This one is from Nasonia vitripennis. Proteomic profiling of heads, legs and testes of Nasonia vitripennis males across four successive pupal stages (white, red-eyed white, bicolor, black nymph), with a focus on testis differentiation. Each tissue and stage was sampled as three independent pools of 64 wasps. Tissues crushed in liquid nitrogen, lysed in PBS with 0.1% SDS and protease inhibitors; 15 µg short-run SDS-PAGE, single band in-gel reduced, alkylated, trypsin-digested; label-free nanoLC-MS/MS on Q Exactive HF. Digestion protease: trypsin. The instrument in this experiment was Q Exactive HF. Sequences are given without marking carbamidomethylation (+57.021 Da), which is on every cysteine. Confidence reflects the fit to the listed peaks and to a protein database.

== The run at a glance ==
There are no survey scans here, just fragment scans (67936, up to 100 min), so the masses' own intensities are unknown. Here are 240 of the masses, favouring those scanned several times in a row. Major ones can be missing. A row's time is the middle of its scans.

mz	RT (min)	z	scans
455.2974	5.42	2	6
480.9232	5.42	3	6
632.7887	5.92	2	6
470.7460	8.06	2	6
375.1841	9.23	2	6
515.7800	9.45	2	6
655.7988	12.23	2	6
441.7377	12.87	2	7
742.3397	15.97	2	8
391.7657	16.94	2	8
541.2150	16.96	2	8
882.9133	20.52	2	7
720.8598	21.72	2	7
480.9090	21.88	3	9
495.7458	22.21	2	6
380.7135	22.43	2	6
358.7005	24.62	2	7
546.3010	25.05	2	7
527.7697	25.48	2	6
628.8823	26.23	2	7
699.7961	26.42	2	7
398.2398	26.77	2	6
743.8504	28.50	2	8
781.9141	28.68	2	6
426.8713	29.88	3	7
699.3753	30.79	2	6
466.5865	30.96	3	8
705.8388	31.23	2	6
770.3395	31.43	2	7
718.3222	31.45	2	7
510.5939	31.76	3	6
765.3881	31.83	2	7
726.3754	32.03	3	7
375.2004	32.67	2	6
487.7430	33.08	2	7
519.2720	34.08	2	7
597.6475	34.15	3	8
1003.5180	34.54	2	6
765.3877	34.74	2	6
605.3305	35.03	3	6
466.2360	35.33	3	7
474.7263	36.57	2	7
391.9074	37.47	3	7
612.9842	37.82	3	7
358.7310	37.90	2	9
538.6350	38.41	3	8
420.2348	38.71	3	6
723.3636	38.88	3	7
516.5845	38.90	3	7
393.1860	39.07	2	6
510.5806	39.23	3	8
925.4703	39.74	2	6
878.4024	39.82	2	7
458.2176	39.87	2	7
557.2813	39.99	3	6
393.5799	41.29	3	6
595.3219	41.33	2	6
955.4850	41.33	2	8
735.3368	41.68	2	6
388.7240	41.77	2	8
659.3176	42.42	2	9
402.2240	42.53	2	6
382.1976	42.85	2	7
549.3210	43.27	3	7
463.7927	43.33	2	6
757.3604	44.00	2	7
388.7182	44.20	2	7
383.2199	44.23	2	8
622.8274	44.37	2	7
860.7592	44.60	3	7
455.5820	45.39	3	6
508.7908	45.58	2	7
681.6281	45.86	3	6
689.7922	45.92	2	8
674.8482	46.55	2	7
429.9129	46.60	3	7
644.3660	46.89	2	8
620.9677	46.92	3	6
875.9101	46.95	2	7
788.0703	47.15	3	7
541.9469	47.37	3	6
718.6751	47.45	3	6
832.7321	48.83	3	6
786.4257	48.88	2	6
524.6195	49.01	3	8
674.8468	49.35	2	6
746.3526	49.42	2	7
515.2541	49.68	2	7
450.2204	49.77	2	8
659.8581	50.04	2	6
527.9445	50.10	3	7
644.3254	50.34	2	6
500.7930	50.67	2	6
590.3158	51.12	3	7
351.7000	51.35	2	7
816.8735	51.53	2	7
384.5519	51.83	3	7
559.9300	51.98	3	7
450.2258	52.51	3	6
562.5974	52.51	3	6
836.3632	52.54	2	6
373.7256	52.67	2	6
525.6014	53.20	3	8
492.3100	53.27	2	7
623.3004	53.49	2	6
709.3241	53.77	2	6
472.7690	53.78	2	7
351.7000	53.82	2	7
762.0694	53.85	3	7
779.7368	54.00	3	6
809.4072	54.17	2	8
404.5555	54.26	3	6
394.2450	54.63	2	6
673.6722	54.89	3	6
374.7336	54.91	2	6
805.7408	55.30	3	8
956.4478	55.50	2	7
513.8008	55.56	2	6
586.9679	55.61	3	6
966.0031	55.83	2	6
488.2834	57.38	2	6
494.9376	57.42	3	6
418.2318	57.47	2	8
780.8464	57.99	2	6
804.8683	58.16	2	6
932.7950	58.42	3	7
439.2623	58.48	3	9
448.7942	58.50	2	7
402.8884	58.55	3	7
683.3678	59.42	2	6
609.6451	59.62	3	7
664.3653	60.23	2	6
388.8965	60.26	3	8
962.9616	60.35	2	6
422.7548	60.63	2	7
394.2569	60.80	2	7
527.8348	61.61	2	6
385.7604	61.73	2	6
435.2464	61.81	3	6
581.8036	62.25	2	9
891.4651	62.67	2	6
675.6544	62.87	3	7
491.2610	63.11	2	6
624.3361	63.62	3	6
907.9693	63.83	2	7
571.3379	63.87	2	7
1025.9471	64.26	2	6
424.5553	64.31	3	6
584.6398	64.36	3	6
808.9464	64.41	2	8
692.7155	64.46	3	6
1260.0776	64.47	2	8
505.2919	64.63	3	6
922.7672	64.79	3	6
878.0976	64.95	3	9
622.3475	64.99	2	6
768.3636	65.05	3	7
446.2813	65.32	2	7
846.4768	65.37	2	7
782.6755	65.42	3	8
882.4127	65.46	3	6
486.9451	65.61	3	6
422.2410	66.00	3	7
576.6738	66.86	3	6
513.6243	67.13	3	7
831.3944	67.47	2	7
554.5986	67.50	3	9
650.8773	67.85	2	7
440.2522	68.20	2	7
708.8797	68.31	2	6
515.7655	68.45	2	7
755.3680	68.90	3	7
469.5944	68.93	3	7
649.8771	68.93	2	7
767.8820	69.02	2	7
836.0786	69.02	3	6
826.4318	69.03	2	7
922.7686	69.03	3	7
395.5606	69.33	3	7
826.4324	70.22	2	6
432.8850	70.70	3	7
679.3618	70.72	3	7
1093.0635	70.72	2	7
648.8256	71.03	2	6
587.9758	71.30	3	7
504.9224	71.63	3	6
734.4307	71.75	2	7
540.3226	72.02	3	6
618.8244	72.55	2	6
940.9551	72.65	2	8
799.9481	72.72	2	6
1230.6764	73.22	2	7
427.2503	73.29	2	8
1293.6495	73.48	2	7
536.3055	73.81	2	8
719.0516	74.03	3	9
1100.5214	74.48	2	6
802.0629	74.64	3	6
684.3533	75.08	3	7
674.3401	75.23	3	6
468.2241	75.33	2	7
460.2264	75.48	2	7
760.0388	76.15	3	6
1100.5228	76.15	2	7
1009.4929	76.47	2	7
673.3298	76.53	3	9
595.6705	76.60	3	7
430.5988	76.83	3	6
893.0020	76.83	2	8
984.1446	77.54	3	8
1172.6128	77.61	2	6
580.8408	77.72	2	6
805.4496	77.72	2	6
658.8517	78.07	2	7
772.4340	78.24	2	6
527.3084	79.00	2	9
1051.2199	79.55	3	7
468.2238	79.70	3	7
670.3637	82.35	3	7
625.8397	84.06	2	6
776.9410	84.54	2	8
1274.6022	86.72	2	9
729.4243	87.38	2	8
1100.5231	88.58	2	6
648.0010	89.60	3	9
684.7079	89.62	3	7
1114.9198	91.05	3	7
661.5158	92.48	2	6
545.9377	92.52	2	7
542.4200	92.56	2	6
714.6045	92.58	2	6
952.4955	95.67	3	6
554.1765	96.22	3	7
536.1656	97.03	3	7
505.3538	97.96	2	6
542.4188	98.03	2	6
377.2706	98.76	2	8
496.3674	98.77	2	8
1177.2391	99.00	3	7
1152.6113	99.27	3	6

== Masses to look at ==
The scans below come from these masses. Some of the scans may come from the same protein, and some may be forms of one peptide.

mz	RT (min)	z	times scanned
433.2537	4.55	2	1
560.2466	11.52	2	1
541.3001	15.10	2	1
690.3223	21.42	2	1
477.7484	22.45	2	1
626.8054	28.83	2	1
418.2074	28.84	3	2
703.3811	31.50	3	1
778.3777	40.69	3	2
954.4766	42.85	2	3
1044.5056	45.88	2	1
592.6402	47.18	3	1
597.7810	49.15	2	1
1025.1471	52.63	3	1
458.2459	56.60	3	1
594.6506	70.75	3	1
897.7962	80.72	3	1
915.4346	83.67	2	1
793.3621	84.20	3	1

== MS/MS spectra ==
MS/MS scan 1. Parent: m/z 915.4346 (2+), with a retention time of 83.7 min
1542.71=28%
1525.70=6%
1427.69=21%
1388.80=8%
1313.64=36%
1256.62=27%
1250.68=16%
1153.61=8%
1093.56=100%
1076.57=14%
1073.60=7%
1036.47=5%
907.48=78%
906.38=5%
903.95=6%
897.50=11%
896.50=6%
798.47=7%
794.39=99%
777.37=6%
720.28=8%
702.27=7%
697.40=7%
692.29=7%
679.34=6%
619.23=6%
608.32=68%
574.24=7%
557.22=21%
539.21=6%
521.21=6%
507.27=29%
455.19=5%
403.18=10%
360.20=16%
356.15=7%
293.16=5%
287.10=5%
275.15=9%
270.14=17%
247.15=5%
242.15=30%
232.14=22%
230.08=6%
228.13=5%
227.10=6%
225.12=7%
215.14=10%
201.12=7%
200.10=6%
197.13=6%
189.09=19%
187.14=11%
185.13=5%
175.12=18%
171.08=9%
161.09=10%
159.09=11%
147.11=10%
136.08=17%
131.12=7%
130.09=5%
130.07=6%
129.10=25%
Identified fragments: {"y8": 1093.56, "y6": 794.39, "y7": 907.48, "y5": 608.32, "y10": 1313.64, "y4": 507.27, "y12": 1542.71, "y9": 1256.62, "y2": 232.14, "y11": 1427.69, "b6-NH3": 557.22, "b2": 189.09, "y1": 175.12, "imm(Y)": 136.08, "b3-H2O": 270.14, "y3": 360.20, "imm(W)": 159.09, "a2": 161.09, "b4": 403.18, "b2-H2O": 171.08, "b7-NH3": 720.28, "internal-DN": 230.08, "y6-NH3": 777.37, "internal-NGYW": 521.21, "b9": 1036.47, "internal-DNG": 287.10}
Best hit: TSVDNGYWLWTFQGR (99%)

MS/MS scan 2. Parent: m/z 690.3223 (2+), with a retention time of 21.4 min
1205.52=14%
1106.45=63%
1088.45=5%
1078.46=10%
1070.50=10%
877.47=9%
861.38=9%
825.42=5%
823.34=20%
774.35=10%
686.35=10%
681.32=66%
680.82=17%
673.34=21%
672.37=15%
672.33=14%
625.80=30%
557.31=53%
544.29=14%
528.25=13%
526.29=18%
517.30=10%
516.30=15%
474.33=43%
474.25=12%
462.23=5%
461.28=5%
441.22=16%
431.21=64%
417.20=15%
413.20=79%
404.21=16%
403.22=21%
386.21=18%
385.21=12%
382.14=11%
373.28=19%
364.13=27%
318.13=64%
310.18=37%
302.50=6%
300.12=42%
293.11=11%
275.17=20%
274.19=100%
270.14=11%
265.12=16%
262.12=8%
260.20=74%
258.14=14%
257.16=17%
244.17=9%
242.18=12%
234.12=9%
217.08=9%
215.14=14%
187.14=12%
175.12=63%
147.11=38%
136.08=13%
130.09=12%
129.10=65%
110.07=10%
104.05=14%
Identified fragments: {"y2": 274.19, "p-H2O++": 681.32, "b9": 1106.45, "y1": 175.12, "y5": 557.31, "y10++": 625.80, "b6": 823.34, "y3-NH3": 386.21, "y2-NH3": 257.16, "a2": 265.12, "imm(M)": 104.05, "b10": 1205.52, "imm(Y)": 136.08, "b2": 293.11, "a9": 1078.46, "y6": 686.35, "y9-NH3": 1070.50, "y7-NH3": 825.42, "b9-H2O": 1088.45}
Best hit: EYMNREPGEVR (99%)

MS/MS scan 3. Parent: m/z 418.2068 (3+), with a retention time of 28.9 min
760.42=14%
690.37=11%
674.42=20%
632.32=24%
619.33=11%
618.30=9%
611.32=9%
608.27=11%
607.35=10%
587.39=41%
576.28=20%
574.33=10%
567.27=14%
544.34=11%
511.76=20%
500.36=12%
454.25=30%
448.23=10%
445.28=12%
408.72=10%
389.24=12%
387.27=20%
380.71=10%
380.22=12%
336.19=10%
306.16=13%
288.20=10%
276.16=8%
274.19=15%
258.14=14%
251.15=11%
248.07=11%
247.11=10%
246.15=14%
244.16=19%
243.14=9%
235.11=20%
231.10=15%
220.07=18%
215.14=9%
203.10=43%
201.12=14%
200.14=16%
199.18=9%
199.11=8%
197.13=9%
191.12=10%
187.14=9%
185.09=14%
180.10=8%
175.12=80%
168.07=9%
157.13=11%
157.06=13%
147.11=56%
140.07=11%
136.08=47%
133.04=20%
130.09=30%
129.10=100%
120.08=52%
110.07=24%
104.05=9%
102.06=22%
Identified fragments: {"y1-H2O": 129.10, "y1": 147.11, "imm(F)": 120.08, "a2": 203.10, "y1-NH3": 130.09, "y7++": 454.25, "y5": 632.32, "imm(E)": 102.06, "y9++": 576.28, "y8++": 511.76, "b2": 231.10, "y9-H2O++": 567.27, "y2-H2O": 258.14, "y6": 760.42, "y3": 389.24, "y6++": 380.71, "y2": 276.16}
Best hit: TEDFKNELEK (99%)
Apparently also in the isolation window: CSSLIVR [z=2] - y1 175.12, b2 248.07, y2 274.19, y3 387.27, y4 500.36, y5 587.39, y6 674.42

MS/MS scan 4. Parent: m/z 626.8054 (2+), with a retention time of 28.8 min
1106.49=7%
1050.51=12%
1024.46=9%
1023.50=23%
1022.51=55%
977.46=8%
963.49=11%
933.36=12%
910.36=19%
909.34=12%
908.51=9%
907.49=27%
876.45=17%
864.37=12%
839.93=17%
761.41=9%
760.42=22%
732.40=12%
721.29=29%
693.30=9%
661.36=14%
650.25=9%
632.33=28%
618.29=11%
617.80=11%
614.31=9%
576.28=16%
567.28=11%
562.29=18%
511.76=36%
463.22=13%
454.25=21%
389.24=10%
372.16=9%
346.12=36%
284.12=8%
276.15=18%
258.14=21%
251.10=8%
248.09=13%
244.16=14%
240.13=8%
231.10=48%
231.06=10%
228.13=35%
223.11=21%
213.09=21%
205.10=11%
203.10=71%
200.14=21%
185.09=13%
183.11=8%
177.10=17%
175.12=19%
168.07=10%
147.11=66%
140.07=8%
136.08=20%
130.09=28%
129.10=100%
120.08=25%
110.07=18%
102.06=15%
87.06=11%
Same neutral mass as scan 3, at another charge and at about the same time. Recurring here: scan 3's y1, y2, y3, y5, y6, y7++, y8++ and y9++.
Identified fragments: {"y1-H2O": 129.10, "a2": 203.10, "y1": 147.11, "y8": 1022.51, "b2": 231.10, "y8++": 511.76, "b3": 346.12, "y5": 632.33, "y1-NH3": 130.09, "y7": 907.49, "imm(F)": 120.08, "y6": 760.42, "y2-H2O": 258.14, "b2-H2O": 213.09, "y7++": 454.25, "y2": 276.15, "y9++": 576.28, "imm(E)": 102.06, "b7": 864.37, "y9-H2O++": 567.28, "p-NH3++": 618.29, "imm(N)": 87.06, "p-H2O++": 617.80, "y3": 389.24, "y5-H2O": 614.31, "b8": 977.46, "b9": 1106.49}
Best hit: TEDFKNELEK (99%)

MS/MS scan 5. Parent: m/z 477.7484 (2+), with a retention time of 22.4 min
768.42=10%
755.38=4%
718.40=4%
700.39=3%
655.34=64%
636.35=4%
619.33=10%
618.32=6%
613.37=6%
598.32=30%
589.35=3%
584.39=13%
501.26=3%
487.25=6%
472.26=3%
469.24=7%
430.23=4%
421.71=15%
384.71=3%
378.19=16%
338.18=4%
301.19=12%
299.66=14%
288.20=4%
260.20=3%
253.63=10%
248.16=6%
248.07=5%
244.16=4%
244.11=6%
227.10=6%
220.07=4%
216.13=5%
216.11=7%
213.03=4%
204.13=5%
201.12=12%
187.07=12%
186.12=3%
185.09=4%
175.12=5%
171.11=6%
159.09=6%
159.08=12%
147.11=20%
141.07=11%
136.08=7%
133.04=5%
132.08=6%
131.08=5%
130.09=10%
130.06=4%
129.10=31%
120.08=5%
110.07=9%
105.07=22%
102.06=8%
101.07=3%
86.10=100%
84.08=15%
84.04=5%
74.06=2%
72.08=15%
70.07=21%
Identified fragments: {"imm(L/I)": 86.10, "y7": 655.34, "y1-H2O": 129.10, "y6": 598.32, "imm(P)": 70.07, "y1": 147.11, "imm(K-NH3)": 84.08, "y6++": 299.66, "b2": 187.07, "a2": 159.08, "y3": 301.19, "y8": 768.42, "y1-NH3": 130.09, "imm(E)": 102.06, "internal-IG": 171.11, "imm(E-H2O)": 84.04, "y2": 244.16, "y4": 430.23, "y8++": 384.71, "y5": 501.26}
Best hit: ADIGPAEGPK (99%)

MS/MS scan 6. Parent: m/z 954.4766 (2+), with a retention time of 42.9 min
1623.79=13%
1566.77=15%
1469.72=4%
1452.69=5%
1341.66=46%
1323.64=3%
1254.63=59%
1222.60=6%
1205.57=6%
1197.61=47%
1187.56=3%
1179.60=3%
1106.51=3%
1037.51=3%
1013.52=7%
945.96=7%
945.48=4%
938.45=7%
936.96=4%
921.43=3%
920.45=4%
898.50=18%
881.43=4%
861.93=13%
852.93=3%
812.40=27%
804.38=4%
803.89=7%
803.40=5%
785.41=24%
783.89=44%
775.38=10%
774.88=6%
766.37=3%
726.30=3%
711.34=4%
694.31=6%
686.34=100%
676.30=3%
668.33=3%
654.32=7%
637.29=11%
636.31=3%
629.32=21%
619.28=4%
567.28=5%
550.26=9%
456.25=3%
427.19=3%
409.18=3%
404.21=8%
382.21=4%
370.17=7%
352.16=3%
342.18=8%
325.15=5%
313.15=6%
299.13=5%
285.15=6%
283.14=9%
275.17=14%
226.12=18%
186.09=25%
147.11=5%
Identified fragments: {"y7": 686.34, "y13": 1254.63, "y12": 1197.61, "y14": 1341.66, "y16++": 783.89, "y17++": 812.40, "b2": 186.09, "y8": 785.41, "y6": 629.32, "y9": 898.50, "internal-PQ": 226.12, "y16": 1566.77, "y3": 275.17, "y18++": 861.93, "y17": 1623.79, "b7-NH3": 637.29, "y16-NH3++": 775.38, "b6-NH3": 550.26, "internal-GPQ": 283.14, "y4": 404.21, "b4": 342.18, "y17-NH3++": 803.89, "b7": 654.32, "y10": 1013.52, "internal-GPQS": 370.17, "p-NH3++": 945.96, "b13-NH3": 1205.57, "b8-NH3": 694.31, "b3": 285.15, "b13": 1222.60, "internal-PQS": 313.15, "y16-H2O++": 774.88, "y17-H2O++": 803.40, "y1": 147.11, "b6": 567.28, "y15-NH3": 1452.69, "b4-NH3": 325.15, "y15": 1469.72, "internal-VGPQ": 382.21, "b8": 711.34, "y12-H2O": 1179.60, "b12-NH3": 1106.51, "y14-H2O": 1323.64, "y18-H2O++": 852.93, "b7-H2O": 636.31}
Best hit: ANVGPQSGPSDLVGPQEGAK (99%)

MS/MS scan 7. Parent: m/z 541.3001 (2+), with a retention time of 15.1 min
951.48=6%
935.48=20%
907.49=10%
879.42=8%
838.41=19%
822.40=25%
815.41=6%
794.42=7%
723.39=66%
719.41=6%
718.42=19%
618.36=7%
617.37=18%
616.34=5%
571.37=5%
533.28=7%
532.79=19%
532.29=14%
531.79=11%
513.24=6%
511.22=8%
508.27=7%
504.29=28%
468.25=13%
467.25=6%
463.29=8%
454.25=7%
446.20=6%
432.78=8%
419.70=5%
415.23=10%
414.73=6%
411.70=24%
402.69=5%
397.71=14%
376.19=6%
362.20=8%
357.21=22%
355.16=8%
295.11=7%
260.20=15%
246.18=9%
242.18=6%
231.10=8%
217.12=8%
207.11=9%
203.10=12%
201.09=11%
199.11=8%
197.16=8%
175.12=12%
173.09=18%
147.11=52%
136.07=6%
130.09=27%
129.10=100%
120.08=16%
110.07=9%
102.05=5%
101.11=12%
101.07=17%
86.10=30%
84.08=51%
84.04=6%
Identified fragments: {"y1-H2O": 129.10, "y1": 147.11, "imm(K-NH3)": 84.08, "imm(L/I)": 86.10, "y1-NH3": 130.09, "b7": 822.40, "b7++": 411.70, "b8": 935.48, "p-NH3++": 532.79, "y2": 260.20, "p-H2O++": 532.29, "b8++": 468.25, "imm(K)": 101.11, "a8": 907.49, "imm(H)": 110.07, "b6++": 355.16, "b4": 511.22, "y7++": 432.78, "b7-H2O++": 402.69}
Best hit: CGHRPTLLK (99%)

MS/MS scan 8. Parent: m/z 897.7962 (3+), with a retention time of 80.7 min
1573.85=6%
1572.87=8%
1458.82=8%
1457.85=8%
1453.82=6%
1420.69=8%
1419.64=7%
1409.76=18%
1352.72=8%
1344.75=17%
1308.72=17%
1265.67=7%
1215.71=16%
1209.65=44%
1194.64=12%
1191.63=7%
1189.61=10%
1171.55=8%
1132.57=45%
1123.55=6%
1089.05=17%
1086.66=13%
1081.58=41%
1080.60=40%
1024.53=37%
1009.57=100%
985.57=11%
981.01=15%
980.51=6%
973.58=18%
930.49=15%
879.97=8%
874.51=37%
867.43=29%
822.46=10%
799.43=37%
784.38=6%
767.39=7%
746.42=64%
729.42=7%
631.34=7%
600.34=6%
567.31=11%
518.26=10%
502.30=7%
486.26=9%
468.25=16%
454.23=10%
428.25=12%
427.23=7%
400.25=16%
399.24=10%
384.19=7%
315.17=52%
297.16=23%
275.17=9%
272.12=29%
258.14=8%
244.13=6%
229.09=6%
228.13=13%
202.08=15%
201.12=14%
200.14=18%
Identified fragments: {"y7": 746.42, "b3": 315.17, "y21++": 1132.57, "y19++": 1024.53, "y8": 874.51, "b3-H2O": 297.16, "internal-NL-CO": 200.14, "y9": 973.58, "y20++": 1089.05, "y12": 1344.75, "y11": 1215.71, "a4": 400.25, "y18++": 981.01, "y17++": 930.49, "internal-SN": 202.08, "b2": 201.12, "y10": 1086.66, "internal-NL": 228.13, "b4": 428.25, "y15++": 822.46, "y2": 275.17, "y14": 1572.87, "y16++": 879.97, "y2-NH3": 258.14, "y5": 502.30, "y13++": 729.42}
Best hit: ISNLSESTTDADLEELVKPFGAVQK (99%)
Apparently also in the isolation window: DGVLTVEAPLPALGQGEK [z=2] - b3 272.12, b5 486.26, y5 518.26, y6 631.34, y8 799.43, y10 1009.57, y11 1080.60, y12 1209.65, y13 1308.72, y14 1409.76

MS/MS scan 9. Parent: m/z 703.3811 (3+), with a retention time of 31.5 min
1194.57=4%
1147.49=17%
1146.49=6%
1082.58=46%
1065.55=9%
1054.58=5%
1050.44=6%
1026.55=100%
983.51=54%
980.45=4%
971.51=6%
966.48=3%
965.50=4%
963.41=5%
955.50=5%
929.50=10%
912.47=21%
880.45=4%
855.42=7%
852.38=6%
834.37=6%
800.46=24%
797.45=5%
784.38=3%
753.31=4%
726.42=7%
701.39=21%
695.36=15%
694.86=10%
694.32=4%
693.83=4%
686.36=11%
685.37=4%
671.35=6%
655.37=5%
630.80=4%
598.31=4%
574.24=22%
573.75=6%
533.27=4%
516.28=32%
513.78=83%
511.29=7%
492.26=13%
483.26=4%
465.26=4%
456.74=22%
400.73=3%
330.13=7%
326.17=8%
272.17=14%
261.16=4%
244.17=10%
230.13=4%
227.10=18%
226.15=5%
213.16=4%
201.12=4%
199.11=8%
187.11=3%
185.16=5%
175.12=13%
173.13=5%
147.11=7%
Identified fragments: {"y10": 1026.55, "y10++": 513.78, "b10": 983.51, "b11": 1082.58, "y5": 516.28, "y8": 800.46, "b9++": 456.74, "b9": 912.47, "y7": 701.39, "internal-PE": 227.10, "b10++": 492.26, "y9": 929.50, "b11-NH3": 1065.55, "internal-PE-CO": 199.11, "internal-VPE": 326.17, "internal-PEVGK": 511.29, "y1": 147.11, "b8": 797.45, "b2": 226.15, "b6": 655.37, "a11": 1054.58, "b10-H2O++": 483.26, "y9++": 465.26, "b10-H2O": 965.50, "y8++": 400.73, "b10-NH3": 966.48}
Best hit: KPLTSQAADAVPEVGKPQGSK (99%)

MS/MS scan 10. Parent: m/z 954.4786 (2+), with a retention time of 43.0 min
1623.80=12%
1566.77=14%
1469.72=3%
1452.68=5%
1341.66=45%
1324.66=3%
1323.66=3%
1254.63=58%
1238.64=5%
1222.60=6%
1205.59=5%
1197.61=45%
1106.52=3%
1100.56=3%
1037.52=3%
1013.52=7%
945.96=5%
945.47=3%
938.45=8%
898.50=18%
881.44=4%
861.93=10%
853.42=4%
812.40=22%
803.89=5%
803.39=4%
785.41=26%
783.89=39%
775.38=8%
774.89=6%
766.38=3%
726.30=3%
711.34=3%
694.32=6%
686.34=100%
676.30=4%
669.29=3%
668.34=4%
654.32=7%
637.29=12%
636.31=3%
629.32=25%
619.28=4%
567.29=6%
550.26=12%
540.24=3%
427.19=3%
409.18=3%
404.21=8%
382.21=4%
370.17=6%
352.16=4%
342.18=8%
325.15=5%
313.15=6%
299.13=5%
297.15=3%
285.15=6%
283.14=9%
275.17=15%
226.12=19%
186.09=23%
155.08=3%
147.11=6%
Same precursor as scan 6 and at about the same time. The peaks in common include that scan's y13, y14, y15, y16, y16++, y17, y17++ and y18++.
Identified fragments: {"y7": 686.34, "y13": 1254.63, "y14": 1341.66, "y12": 1197.61, "y16++": 783.89, "y8": 785.41, "y6": 629.32, "b2": 186.09, "y17++": 812.40, "internal-PQ": 226.12, "y9": 898.50, "y3": 275.17, "y16": 1566.77, "b6-NH3": 550.26, "b7-NH3": 637.29, "y17": 1623.80, "y18++": 861.93, "internal-GPQ": 283.14, "y16-NH3++": 775.38, "y4": 404.21, "b4": 342.18, "y10": 1013.52, "b7": 654.32, "b8-NH3": 694.32, "y16-H2O++": 774.89, "internal-GPQS": 370.17, "b6": 567.29, "internal-PQS": 313.15, "y1": 147.11, "b3": 285.15, "b13": 1222.60, "b4-NH3": 325.15, "y17-NH3++": 803.89, "p-NH3++": 945.96, "b13-NH3": 1205.59, "y15-NH3": 1452.68, "y17-H2O++": 803.39, "y7-H2O": 668.34, "internal-VGPQ": 382.21, "y18-NH3++": 853.42, "y11": 1100.56, "b8": 711.34, "p-H2O++": 945.47, "y14-H2O 13C": 1324.66, "b7-H2O": 636.31, "y14-H2O": 1323.66, "internal-GP": 155.08, "y15": 1469.72}
Best hit: ANVGPQSGPSDLVGPQEGAK (99%)

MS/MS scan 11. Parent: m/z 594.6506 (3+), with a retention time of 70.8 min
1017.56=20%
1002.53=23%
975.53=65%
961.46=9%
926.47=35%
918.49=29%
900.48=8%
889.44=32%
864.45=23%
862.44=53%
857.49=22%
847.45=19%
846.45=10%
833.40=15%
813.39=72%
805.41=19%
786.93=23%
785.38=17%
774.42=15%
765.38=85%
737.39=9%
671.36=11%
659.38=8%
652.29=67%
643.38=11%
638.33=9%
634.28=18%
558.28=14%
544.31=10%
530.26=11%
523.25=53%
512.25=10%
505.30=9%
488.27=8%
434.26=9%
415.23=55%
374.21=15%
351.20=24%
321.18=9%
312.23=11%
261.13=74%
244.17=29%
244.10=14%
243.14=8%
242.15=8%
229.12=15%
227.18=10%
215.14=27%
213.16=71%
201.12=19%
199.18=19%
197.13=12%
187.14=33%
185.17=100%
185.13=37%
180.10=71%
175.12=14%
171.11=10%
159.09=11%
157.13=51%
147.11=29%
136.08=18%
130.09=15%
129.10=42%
Identified fragments: {"y7": 765.38, "y6": 652.29, "b7-H2O++": 415.23, "y5": 523.25, "y1-H2O": 129.10, "y1": 147.11, "b8": 918.49, "y3": 351.20, "y8": 864.45, "b9": 1017.56, "b7": 847.45, "y6-H2O": 634.28, "y1-NH3": 130.09, "b8-H2O": 900.48}
Best hit: IKELFTDAVIEGDGFK (90%)
Apparently also in the isolation window: ALLDMVNSVPK [z=2] - b2 185.13, y2 244.17, y5 544.31, y6 643.38, y7 774.42, y8 889.44, y9 1002.53

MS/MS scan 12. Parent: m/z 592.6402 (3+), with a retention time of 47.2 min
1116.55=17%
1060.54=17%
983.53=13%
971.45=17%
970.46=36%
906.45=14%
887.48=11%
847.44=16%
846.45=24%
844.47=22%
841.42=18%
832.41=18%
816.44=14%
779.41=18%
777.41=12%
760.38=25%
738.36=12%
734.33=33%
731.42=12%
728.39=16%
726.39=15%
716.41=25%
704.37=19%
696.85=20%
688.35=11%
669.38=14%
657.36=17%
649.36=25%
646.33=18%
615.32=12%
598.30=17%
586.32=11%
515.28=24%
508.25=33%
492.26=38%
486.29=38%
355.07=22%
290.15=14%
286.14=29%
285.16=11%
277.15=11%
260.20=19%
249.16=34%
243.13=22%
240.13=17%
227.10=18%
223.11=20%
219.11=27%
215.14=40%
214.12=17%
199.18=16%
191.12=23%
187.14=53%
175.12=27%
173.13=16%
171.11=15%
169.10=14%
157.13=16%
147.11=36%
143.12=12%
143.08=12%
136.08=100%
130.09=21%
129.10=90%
Identified fragments: no ion series assigned
Best hit: not identified

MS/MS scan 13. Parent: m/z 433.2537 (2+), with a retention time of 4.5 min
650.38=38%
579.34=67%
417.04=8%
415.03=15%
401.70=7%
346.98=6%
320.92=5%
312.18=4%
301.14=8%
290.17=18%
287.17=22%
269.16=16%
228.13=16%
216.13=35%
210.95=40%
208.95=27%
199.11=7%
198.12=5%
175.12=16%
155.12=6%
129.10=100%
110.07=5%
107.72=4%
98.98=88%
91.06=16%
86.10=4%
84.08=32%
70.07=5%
Identified fragments: no ion series assigned
Best hit: unknown

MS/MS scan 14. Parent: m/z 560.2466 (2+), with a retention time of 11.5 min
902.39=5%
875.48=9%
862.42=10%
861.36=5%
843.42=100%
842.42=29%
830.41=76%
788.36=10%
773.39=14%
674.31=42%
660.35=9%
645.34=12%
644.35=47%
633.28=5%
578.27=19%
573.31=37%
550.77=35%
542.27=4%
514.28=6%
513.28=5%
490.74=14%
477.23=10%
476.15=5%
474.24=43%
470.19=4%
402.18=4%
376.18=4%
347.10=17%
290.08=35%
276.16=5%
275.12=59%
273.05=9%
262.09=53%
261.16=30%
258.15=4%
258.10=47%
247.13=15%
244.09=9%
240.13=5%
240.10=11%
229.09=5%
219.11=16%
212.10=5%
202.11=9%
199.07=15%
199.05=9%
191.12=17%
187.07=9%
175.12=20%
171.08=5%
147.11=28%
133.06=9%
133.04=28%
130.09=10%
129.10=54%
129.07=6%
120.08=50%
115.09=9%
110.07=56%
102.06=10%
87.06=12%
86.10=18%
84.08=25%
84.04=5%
Identified fragments: {"y8": 830.41, "a2": 262.09, "y6": 644.35, "y4": 474.24, "y5": 573.31, "b2": 290.08, "a1": 133.04, "y1": 175.12, "b3": 347.10, "y7": 773.39, "imm(N)": 87.06, "imm(E)": 102.06, "imm(E-H2O)": 84.04, "b4": 476.15}
Best hit: CEGEAVANNR (99%)

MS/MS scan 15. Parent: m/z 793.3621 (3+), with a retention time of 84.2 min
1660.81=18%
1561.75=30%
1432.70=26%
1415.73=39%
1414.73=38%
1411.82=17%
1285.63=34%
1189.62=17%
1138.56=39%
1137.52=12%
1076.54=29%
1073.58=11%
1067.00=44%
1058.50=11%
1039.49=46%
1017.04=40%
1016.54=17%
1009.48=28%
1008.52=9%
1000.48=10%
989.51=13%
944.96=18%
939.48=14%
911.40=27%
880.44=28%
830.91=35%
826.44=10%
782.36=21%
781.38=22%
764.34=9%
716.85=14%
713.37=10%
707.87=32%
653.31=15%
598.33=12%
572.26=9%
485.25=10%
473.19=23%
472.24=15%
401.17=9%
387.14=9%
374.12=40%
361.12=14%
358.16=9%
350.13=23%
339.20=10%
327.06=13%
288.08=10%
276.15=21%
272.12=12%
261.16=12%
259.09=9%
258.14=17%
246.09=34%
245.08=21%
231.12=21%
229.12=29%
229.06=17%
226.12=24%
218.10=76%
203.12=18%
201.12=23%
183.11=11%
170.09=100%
Identified fragments: {"a2": 218.10, "y8": 1039.49, "y17++": 1067.00, "internal-DEE": 374.12, "y9": 1138.56, "y13++": 830.91, "y10": 1285.63, "b2": 246.09, "y12": 1561.75, "y14++": 880.44, "y16++": 1009.48, "y7": 911.40, "y11": 1432.70, "internal-DEEV": 473.19, "y12++": 781.38, "internal-DE": 245.08, "y2": 276.15, "y6": 782.36, "y13": 1660.81, "y15++": 944.96, "b2-NH3": 229.06, "y2-H2O": 258.14, "y5": 653.31, "b3": 361.12, "y11++": 716.85, "y16-H2O++": 1000.48, "internal-EEV": 358.16, "internal-EE": 259.09, "y6-H2O": 764.34}
Best hit: NMDEEVVEFFVKEETFEEK (99%)
Apparently also in the isolation window: LDDGVFSDLPQLSYLDLSHNK [z=3] - b2 229.12, y2 261.16, b4 401.17, y4 485.25, y5 598.33, y8 989.51, y9 1076.54, y10 1189.62, y12 1414.73

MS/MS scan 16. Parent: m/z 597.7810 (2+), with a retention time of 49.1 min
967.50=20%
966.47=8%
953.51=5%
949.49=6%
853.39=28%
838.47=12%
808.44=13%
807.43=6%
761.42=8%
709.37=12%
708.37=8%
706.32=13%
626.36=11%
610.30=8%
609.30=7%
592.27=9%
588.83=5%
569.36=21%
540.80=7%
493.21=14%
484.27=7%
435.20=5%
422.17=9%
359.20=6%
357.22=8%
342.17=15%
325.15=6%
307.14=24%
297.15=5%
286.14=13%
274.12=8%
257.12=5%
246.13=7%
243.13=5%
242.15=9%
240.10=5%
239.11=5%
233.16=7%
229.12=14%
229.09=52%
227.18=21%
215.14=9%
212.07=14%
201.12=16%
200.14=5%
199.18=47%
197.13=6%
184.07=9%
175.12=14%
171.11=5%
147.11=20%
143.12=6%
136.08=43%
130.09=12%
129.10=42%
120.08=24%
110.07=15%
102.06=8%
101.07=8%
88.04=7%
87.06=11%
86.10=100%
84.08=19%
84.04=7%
Identified fragments: {"imm(L/I)": 86.10, "b2": 229.09, "y1-H2O": 129.10, "y7": 853.39, "y2": 307.14, "imm(F)": 120.08, "y1": 147.11, "imm(K-NH3)": 84.08, "b3": 342.17, "y4": 493.21, "b2-NH3": 212.07, "y6": 706.32, "internal-VAD": 286.14, "y1-NH3": 130.09, "a1": 87.06, "y3": 422.17, "y5": 592.27, "y8": 966.47, "imm(D)": 88.04, "b3-NH3": 325.15}
Best hit: NNIFNVADCK (99%)

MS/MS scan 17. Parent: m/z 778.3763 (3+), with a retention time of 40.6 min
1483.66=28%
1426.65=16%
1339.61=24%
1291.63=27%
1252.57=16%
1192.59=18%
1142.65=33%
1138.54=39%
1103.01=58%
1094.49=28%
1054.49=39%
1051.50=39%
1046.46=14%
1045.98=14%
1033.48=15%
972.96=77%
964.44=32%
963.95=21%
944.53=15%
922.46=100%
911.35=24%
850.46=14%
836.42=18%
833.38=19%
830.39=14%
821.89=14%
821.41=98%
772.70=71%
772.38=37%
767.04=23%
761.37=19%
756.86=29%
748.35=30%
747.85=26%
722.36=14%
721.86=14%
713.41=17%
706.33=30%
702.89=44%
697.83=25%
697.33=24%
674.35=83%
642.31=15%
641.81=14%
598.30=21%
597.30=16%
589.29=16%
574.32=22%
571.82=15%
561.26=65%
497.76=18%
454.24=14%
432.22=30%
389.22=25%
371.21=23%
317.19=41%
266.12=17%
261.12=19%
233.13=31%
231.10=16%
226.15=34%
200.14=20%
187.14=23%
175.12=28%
Identified fragments: {"y8": 922.46, "y7": 821.41, "y6": 674.35, "y18++": 972.96, "p-NH3+++": 772.70, "y5": 561.26, "y20++": 1103.01, "y3": 317.19, "y10": 1138.54, "y9": 1051.50, "y19++": 1054.49, "p-H2O+++": 772.38, "b2": 226.15, "y18-NH3++": 964.44, "internal-PY-CO": 233.13, "b14-H2O++ 13C": 748.35, "y4": 432.22, "b13++": 706.33, "b14++": 756.86, "y20-NH3++": 1094.49, "y1": 175.12, "y14": 1483.66, "b14-H2O++": 747.85, "b3": 389.22, "b13-H2O++ 13C": 697.83, "b13-H2O++": 697.33, "y12": 1339.61, "b3-H2O": 371.21, "b11++": 598.30, "y18-H2O++": 963.95, "internal-PY": 261.12, "b9++": 497.76, "internal-ET": 231.10, "y13": 1426.65, "b11-H2O++": 589.29, "y11": 1252.57, "b12++ 13C": 642.31, "b7": 850.46, "b12++": 641.81, "internal-PYPINH": 722.36, "b8++": 454.24, "y19-NH3++": 1045.98, "b15++": 830.39}
Best hit: KPYPINHGSSNSETFLEDAAR (99%)

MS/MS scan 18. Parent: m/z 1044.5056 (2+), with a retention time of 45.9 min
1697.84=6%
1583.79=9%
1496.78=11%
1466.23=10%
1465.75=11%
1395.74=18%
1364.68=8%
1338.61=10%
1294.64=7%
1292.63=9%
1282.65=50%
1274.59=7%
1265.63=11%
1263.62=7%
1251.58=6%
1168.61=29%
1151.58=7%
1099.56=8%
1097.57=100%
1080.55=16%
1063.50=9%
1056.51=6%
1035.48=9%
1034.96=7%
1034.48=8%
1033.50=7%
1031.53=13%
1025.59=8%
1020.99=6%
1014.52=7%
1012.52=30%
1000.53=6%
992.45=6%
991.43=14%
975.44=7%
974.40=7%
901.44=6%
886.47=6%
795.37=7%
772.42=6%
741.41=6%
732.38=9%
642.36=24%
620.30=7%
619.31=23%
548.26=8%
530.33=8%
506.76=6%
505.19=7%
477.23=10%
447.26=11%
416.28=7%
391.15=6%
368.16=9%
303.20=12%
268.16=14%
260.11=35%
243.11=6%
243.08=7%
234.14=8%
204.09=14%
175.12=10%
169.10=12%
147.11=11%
Identified fragments: {"y10": 1097.57, "y12": 1282.65, "b2": 260.11, "y11": 1168.61, "y13": 1395.74, "y10-NH3": 1080.55, "b9": 991.43, "y3": 303.20, "internal-AP": 169.10, "y12-NH3": 1265.63, "y1": 147.11, "y14": 1496.78, "y15": 1583.79, "p-H2O++": 1035.48, "y5": 530.33, "b4": 505.19, "b9-NH3": 974.40, "b2-NH3": 243.08, "y11-NH3": 1151.58, "y4": 416.28, "y16": 1697.84, "y7": 772.42, "y9": 1000.53, "y8": 886.47, "b3": 391.15, "internal-NQ": 243.11}
Best hit: MQMNSTINAPNNNQNLGVK (99%)

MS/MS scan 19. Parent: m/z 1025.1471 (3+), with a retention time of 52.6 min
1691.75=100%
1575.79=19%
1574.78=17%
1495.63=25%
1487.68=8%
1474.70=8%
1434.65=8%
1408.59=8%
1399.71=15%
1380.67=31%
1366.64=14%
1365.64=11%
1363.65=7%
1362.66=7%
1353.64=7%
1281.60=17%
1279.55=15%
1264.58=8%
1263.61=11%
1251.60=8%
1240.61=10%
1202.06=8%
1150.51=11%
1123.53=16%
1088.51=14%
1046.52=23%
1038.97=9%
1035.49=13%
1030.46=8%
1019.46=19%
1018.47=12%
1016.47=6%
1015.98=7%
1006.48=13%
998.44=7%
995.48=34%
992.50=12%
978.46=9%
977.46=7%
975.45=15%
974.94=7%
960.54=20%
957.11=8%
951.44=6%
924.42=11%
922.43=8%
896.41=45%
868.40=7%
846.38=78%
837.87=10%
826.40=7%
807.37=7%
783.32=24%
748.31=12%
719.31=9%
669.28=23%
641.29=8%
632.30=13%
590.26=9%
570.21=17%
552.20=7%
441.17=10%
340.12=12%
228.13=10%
Identified fragments: {"y14": 1691.75, "y14++": 846.38, "b8": 896.41, "b9": 995.48, "b13": 1380.67, "y12": 1495.63, "b7": 783.32, "b6": 669.28, "b12": 1281.60, "b5": 570.21, "b10": 1123.53, "y10": 1279.55, "y24++": 1366.64, "y19++": 1088.51, "y8": 1035.49, "b12-H2O++": 632.30, "b3": 340.12, "y12++": 748.31, "p-H2O+++": 1018.47, "y16++": 924.42, "y9": 1150.51, "b4": 441.17, "internal-NI": 228.13, "y5": 719.31, "b9-NH3": 978.46, "y18++": 1038.97, "y4": 590.26, "y22++": 1251.60, "y25+++": 957.11, "y21++": 1202.06, "y18-NH3++": 1030.46, "b12-NH3": 1264.58, "y11": 1408.59, "b5-H2O": 552.20, "b9-H2O": 977.46, "b13-NH3": 1363.65, "y17++": 974.94, "b13-H2O": 1362.66}
Best hit: SDHTEVNIVQTGVPVSEEDSTKENWDR picked at isotope +2 (99%)

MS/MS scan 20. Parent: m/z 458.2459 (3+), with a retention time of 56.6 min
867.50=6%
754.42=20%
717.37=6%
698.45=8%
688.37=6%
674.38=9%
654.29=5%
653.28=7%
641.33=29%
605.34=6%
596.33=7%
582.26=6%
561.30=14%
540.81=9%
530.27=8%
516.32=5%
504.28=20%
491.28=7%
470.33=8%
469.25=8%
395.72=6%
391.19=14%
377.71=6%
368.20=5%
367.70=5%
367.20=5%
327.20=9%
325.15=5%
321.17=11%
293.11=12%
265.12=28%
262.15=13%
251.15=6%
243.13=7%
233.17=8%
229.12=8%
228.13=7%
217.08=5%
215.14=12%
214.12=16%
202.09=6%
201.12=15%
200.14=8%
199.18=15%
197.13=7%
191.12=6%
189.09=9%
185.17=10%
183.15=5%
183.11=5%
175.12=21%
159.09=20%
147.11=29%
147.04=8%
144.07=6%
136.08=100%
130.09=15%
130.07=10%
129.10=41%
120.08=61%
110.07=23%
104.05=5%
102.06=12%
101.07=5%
Identified fragments: {"imm(Y)": 136.08, "y5": 641.33, "a2": 265.12, "imm(H)": 110.07, "y1": 175.12, "y6": 754.42, "y4": 504.28, "internal-VN": 214.12, "internal-EV-CO": 201.12, "y3": 391.19, "y2": 262.15, "b2": 293.11, "imm(E)": 102.06, "internal-IE-CO": 215.14, "y5++": 321.17, "internal-ES-CO": 189.09, "internal-VNL": 327.20, "y9++": 540.81, "internal-EV": 229.12, "internal-NL-CO": 200.14, "y10-H2O++": 596.33, "internal-NL": 228.13, "y8++": 491.28, "internal-IE": 243.13, "y6++": 377.71, "y7": 867.50, "internal-LH": 251.15, "internal-ES": 217.08}
Best hit: YEVNLLHIESR (99%)

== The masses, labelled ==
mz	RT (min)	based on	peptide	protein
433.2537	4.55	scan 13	unknown	-
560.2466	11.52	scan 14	CEGEAVANNR	Activator of Hsp90 ATPase AHSA1-like N-terminal domain-containing protein (A0A7M7LMP7)
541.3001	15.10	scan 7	CGHRPTLLK	Eukaryotic translation initiation factor 3 subunit B (A0A7M7GFP2)
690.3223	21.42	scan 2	EYMNREPGEVR	Ubiquitin carboxyl-terminal hydrolase (A0A7M7TE66)
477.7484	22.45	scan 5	ADIGPAEGPK	Uncharacterized protein (A0A7M6W5U1)
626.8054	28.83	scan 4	TEDFKNELEK	Ubiquitin carboxyl-terminal hydrolase (A0A7M7TE66)
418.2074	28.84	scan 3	TEDFKNELEK	Ubiquitin carboxyl-terminal hydrolase (A0A7M7TE66)
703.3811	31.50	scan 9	KPLTSQAADAVPEVGKPQGSK	Eukaryotic translation initiation factor 3 subunit G (A0A7M7G851)
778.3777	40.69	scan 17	KPYPINHGSSNSETFLEDAAR	Ubiquitin carboxyl-terminal hydrolase (A0A7M7TE66)
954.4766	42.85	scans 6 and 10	ANVGPQSGPSDLVGPQEGAK	Uncharacterized protein (A0A7M6W5U1)
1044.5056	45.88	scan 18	MQMNSTINAPNNNQNLGVK	Activator of Hsp90 ATPase AHSA1-like N-terminal domain-containing protein (A0A7M7LMP7)
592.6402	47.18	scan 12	unknown	-
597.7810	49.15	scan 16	NNIFNVADCK	Eukaryotic translation initiation factor 3 subunit B (A0A7M7GFP2)
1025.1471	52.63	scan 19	SDHTEVNIVQTGVPVSEEDSTKENWDR picked at isotope +2	Activator of Hsp90 ATPase AHSA1-like N-terminal domain-containing protein (A0A7M7LMP7)
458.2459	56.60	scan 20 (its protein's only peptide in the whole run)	YEVNLLHIESR	phenylalanine 4-monooxygenase (A0A7M7G1W4) (rests on one peptide)
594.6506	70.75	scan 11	IKELFTDAVIEGDGFK	Activator of Hsp90 ATPase AHSA1-like N-terminal domain-containing protein (A0A7M7LMP7)
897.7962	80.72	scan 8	ISNLSESTTDADLEELVKPFGAVQK	Eukaryotic translation initiation factor 3 subunit G (A0A7M7G851)
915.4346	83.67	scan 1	TSVDNGYWLWTFQGR	Eukaryotic translation initiation factor 3 subunit B (A0A7M7GFP2)
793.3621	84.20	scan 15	NMDEEVVEFFVKEETFEEK	Eukaryotic translation initiation factor 3 subunit B (A0A7M7GFP2)

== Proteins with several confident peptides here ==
- Scans 1, 7, 15 and 16: 4 peptides of Eukaryotic translation initiation factor 3 subunit B (A0A7M7GFP2). These scans cover residues 381-390, 489-497, 568-582 and 686-704 of its 704 residues.
- Scans 2, 3, 4 and 17: 3 peptides of Ubiquitin carboxyl-terminal hydrolase (100118820, A0A7M7TE66). These scans cover residues 59-68, 182-202 and 206-216 of its 226 residues.
- Scans 5, 6 and 10: 2 peptides of Uncharacterized protein (100122185, A0A7M6W5U1). These scans cover residues 98-127 of its 263 residues.
- Scans 8 and 9: 2 peptides of Eukaryotic translation initiation factor 3 subunit G (100114043, A0A7M7G851). These scans cover residues 156-176 and 206-230 of its 285 residues.
- Scans 11, 14, 18 and 19: 4 peptides of Activator of Hsp90 ATPase AHSA1-like N-terminal domain-containing protein (100114424, A0A7M7LMP7). These scans cover residues 40-55, 64-73, 189-207 and 298-324 of its 340 residues.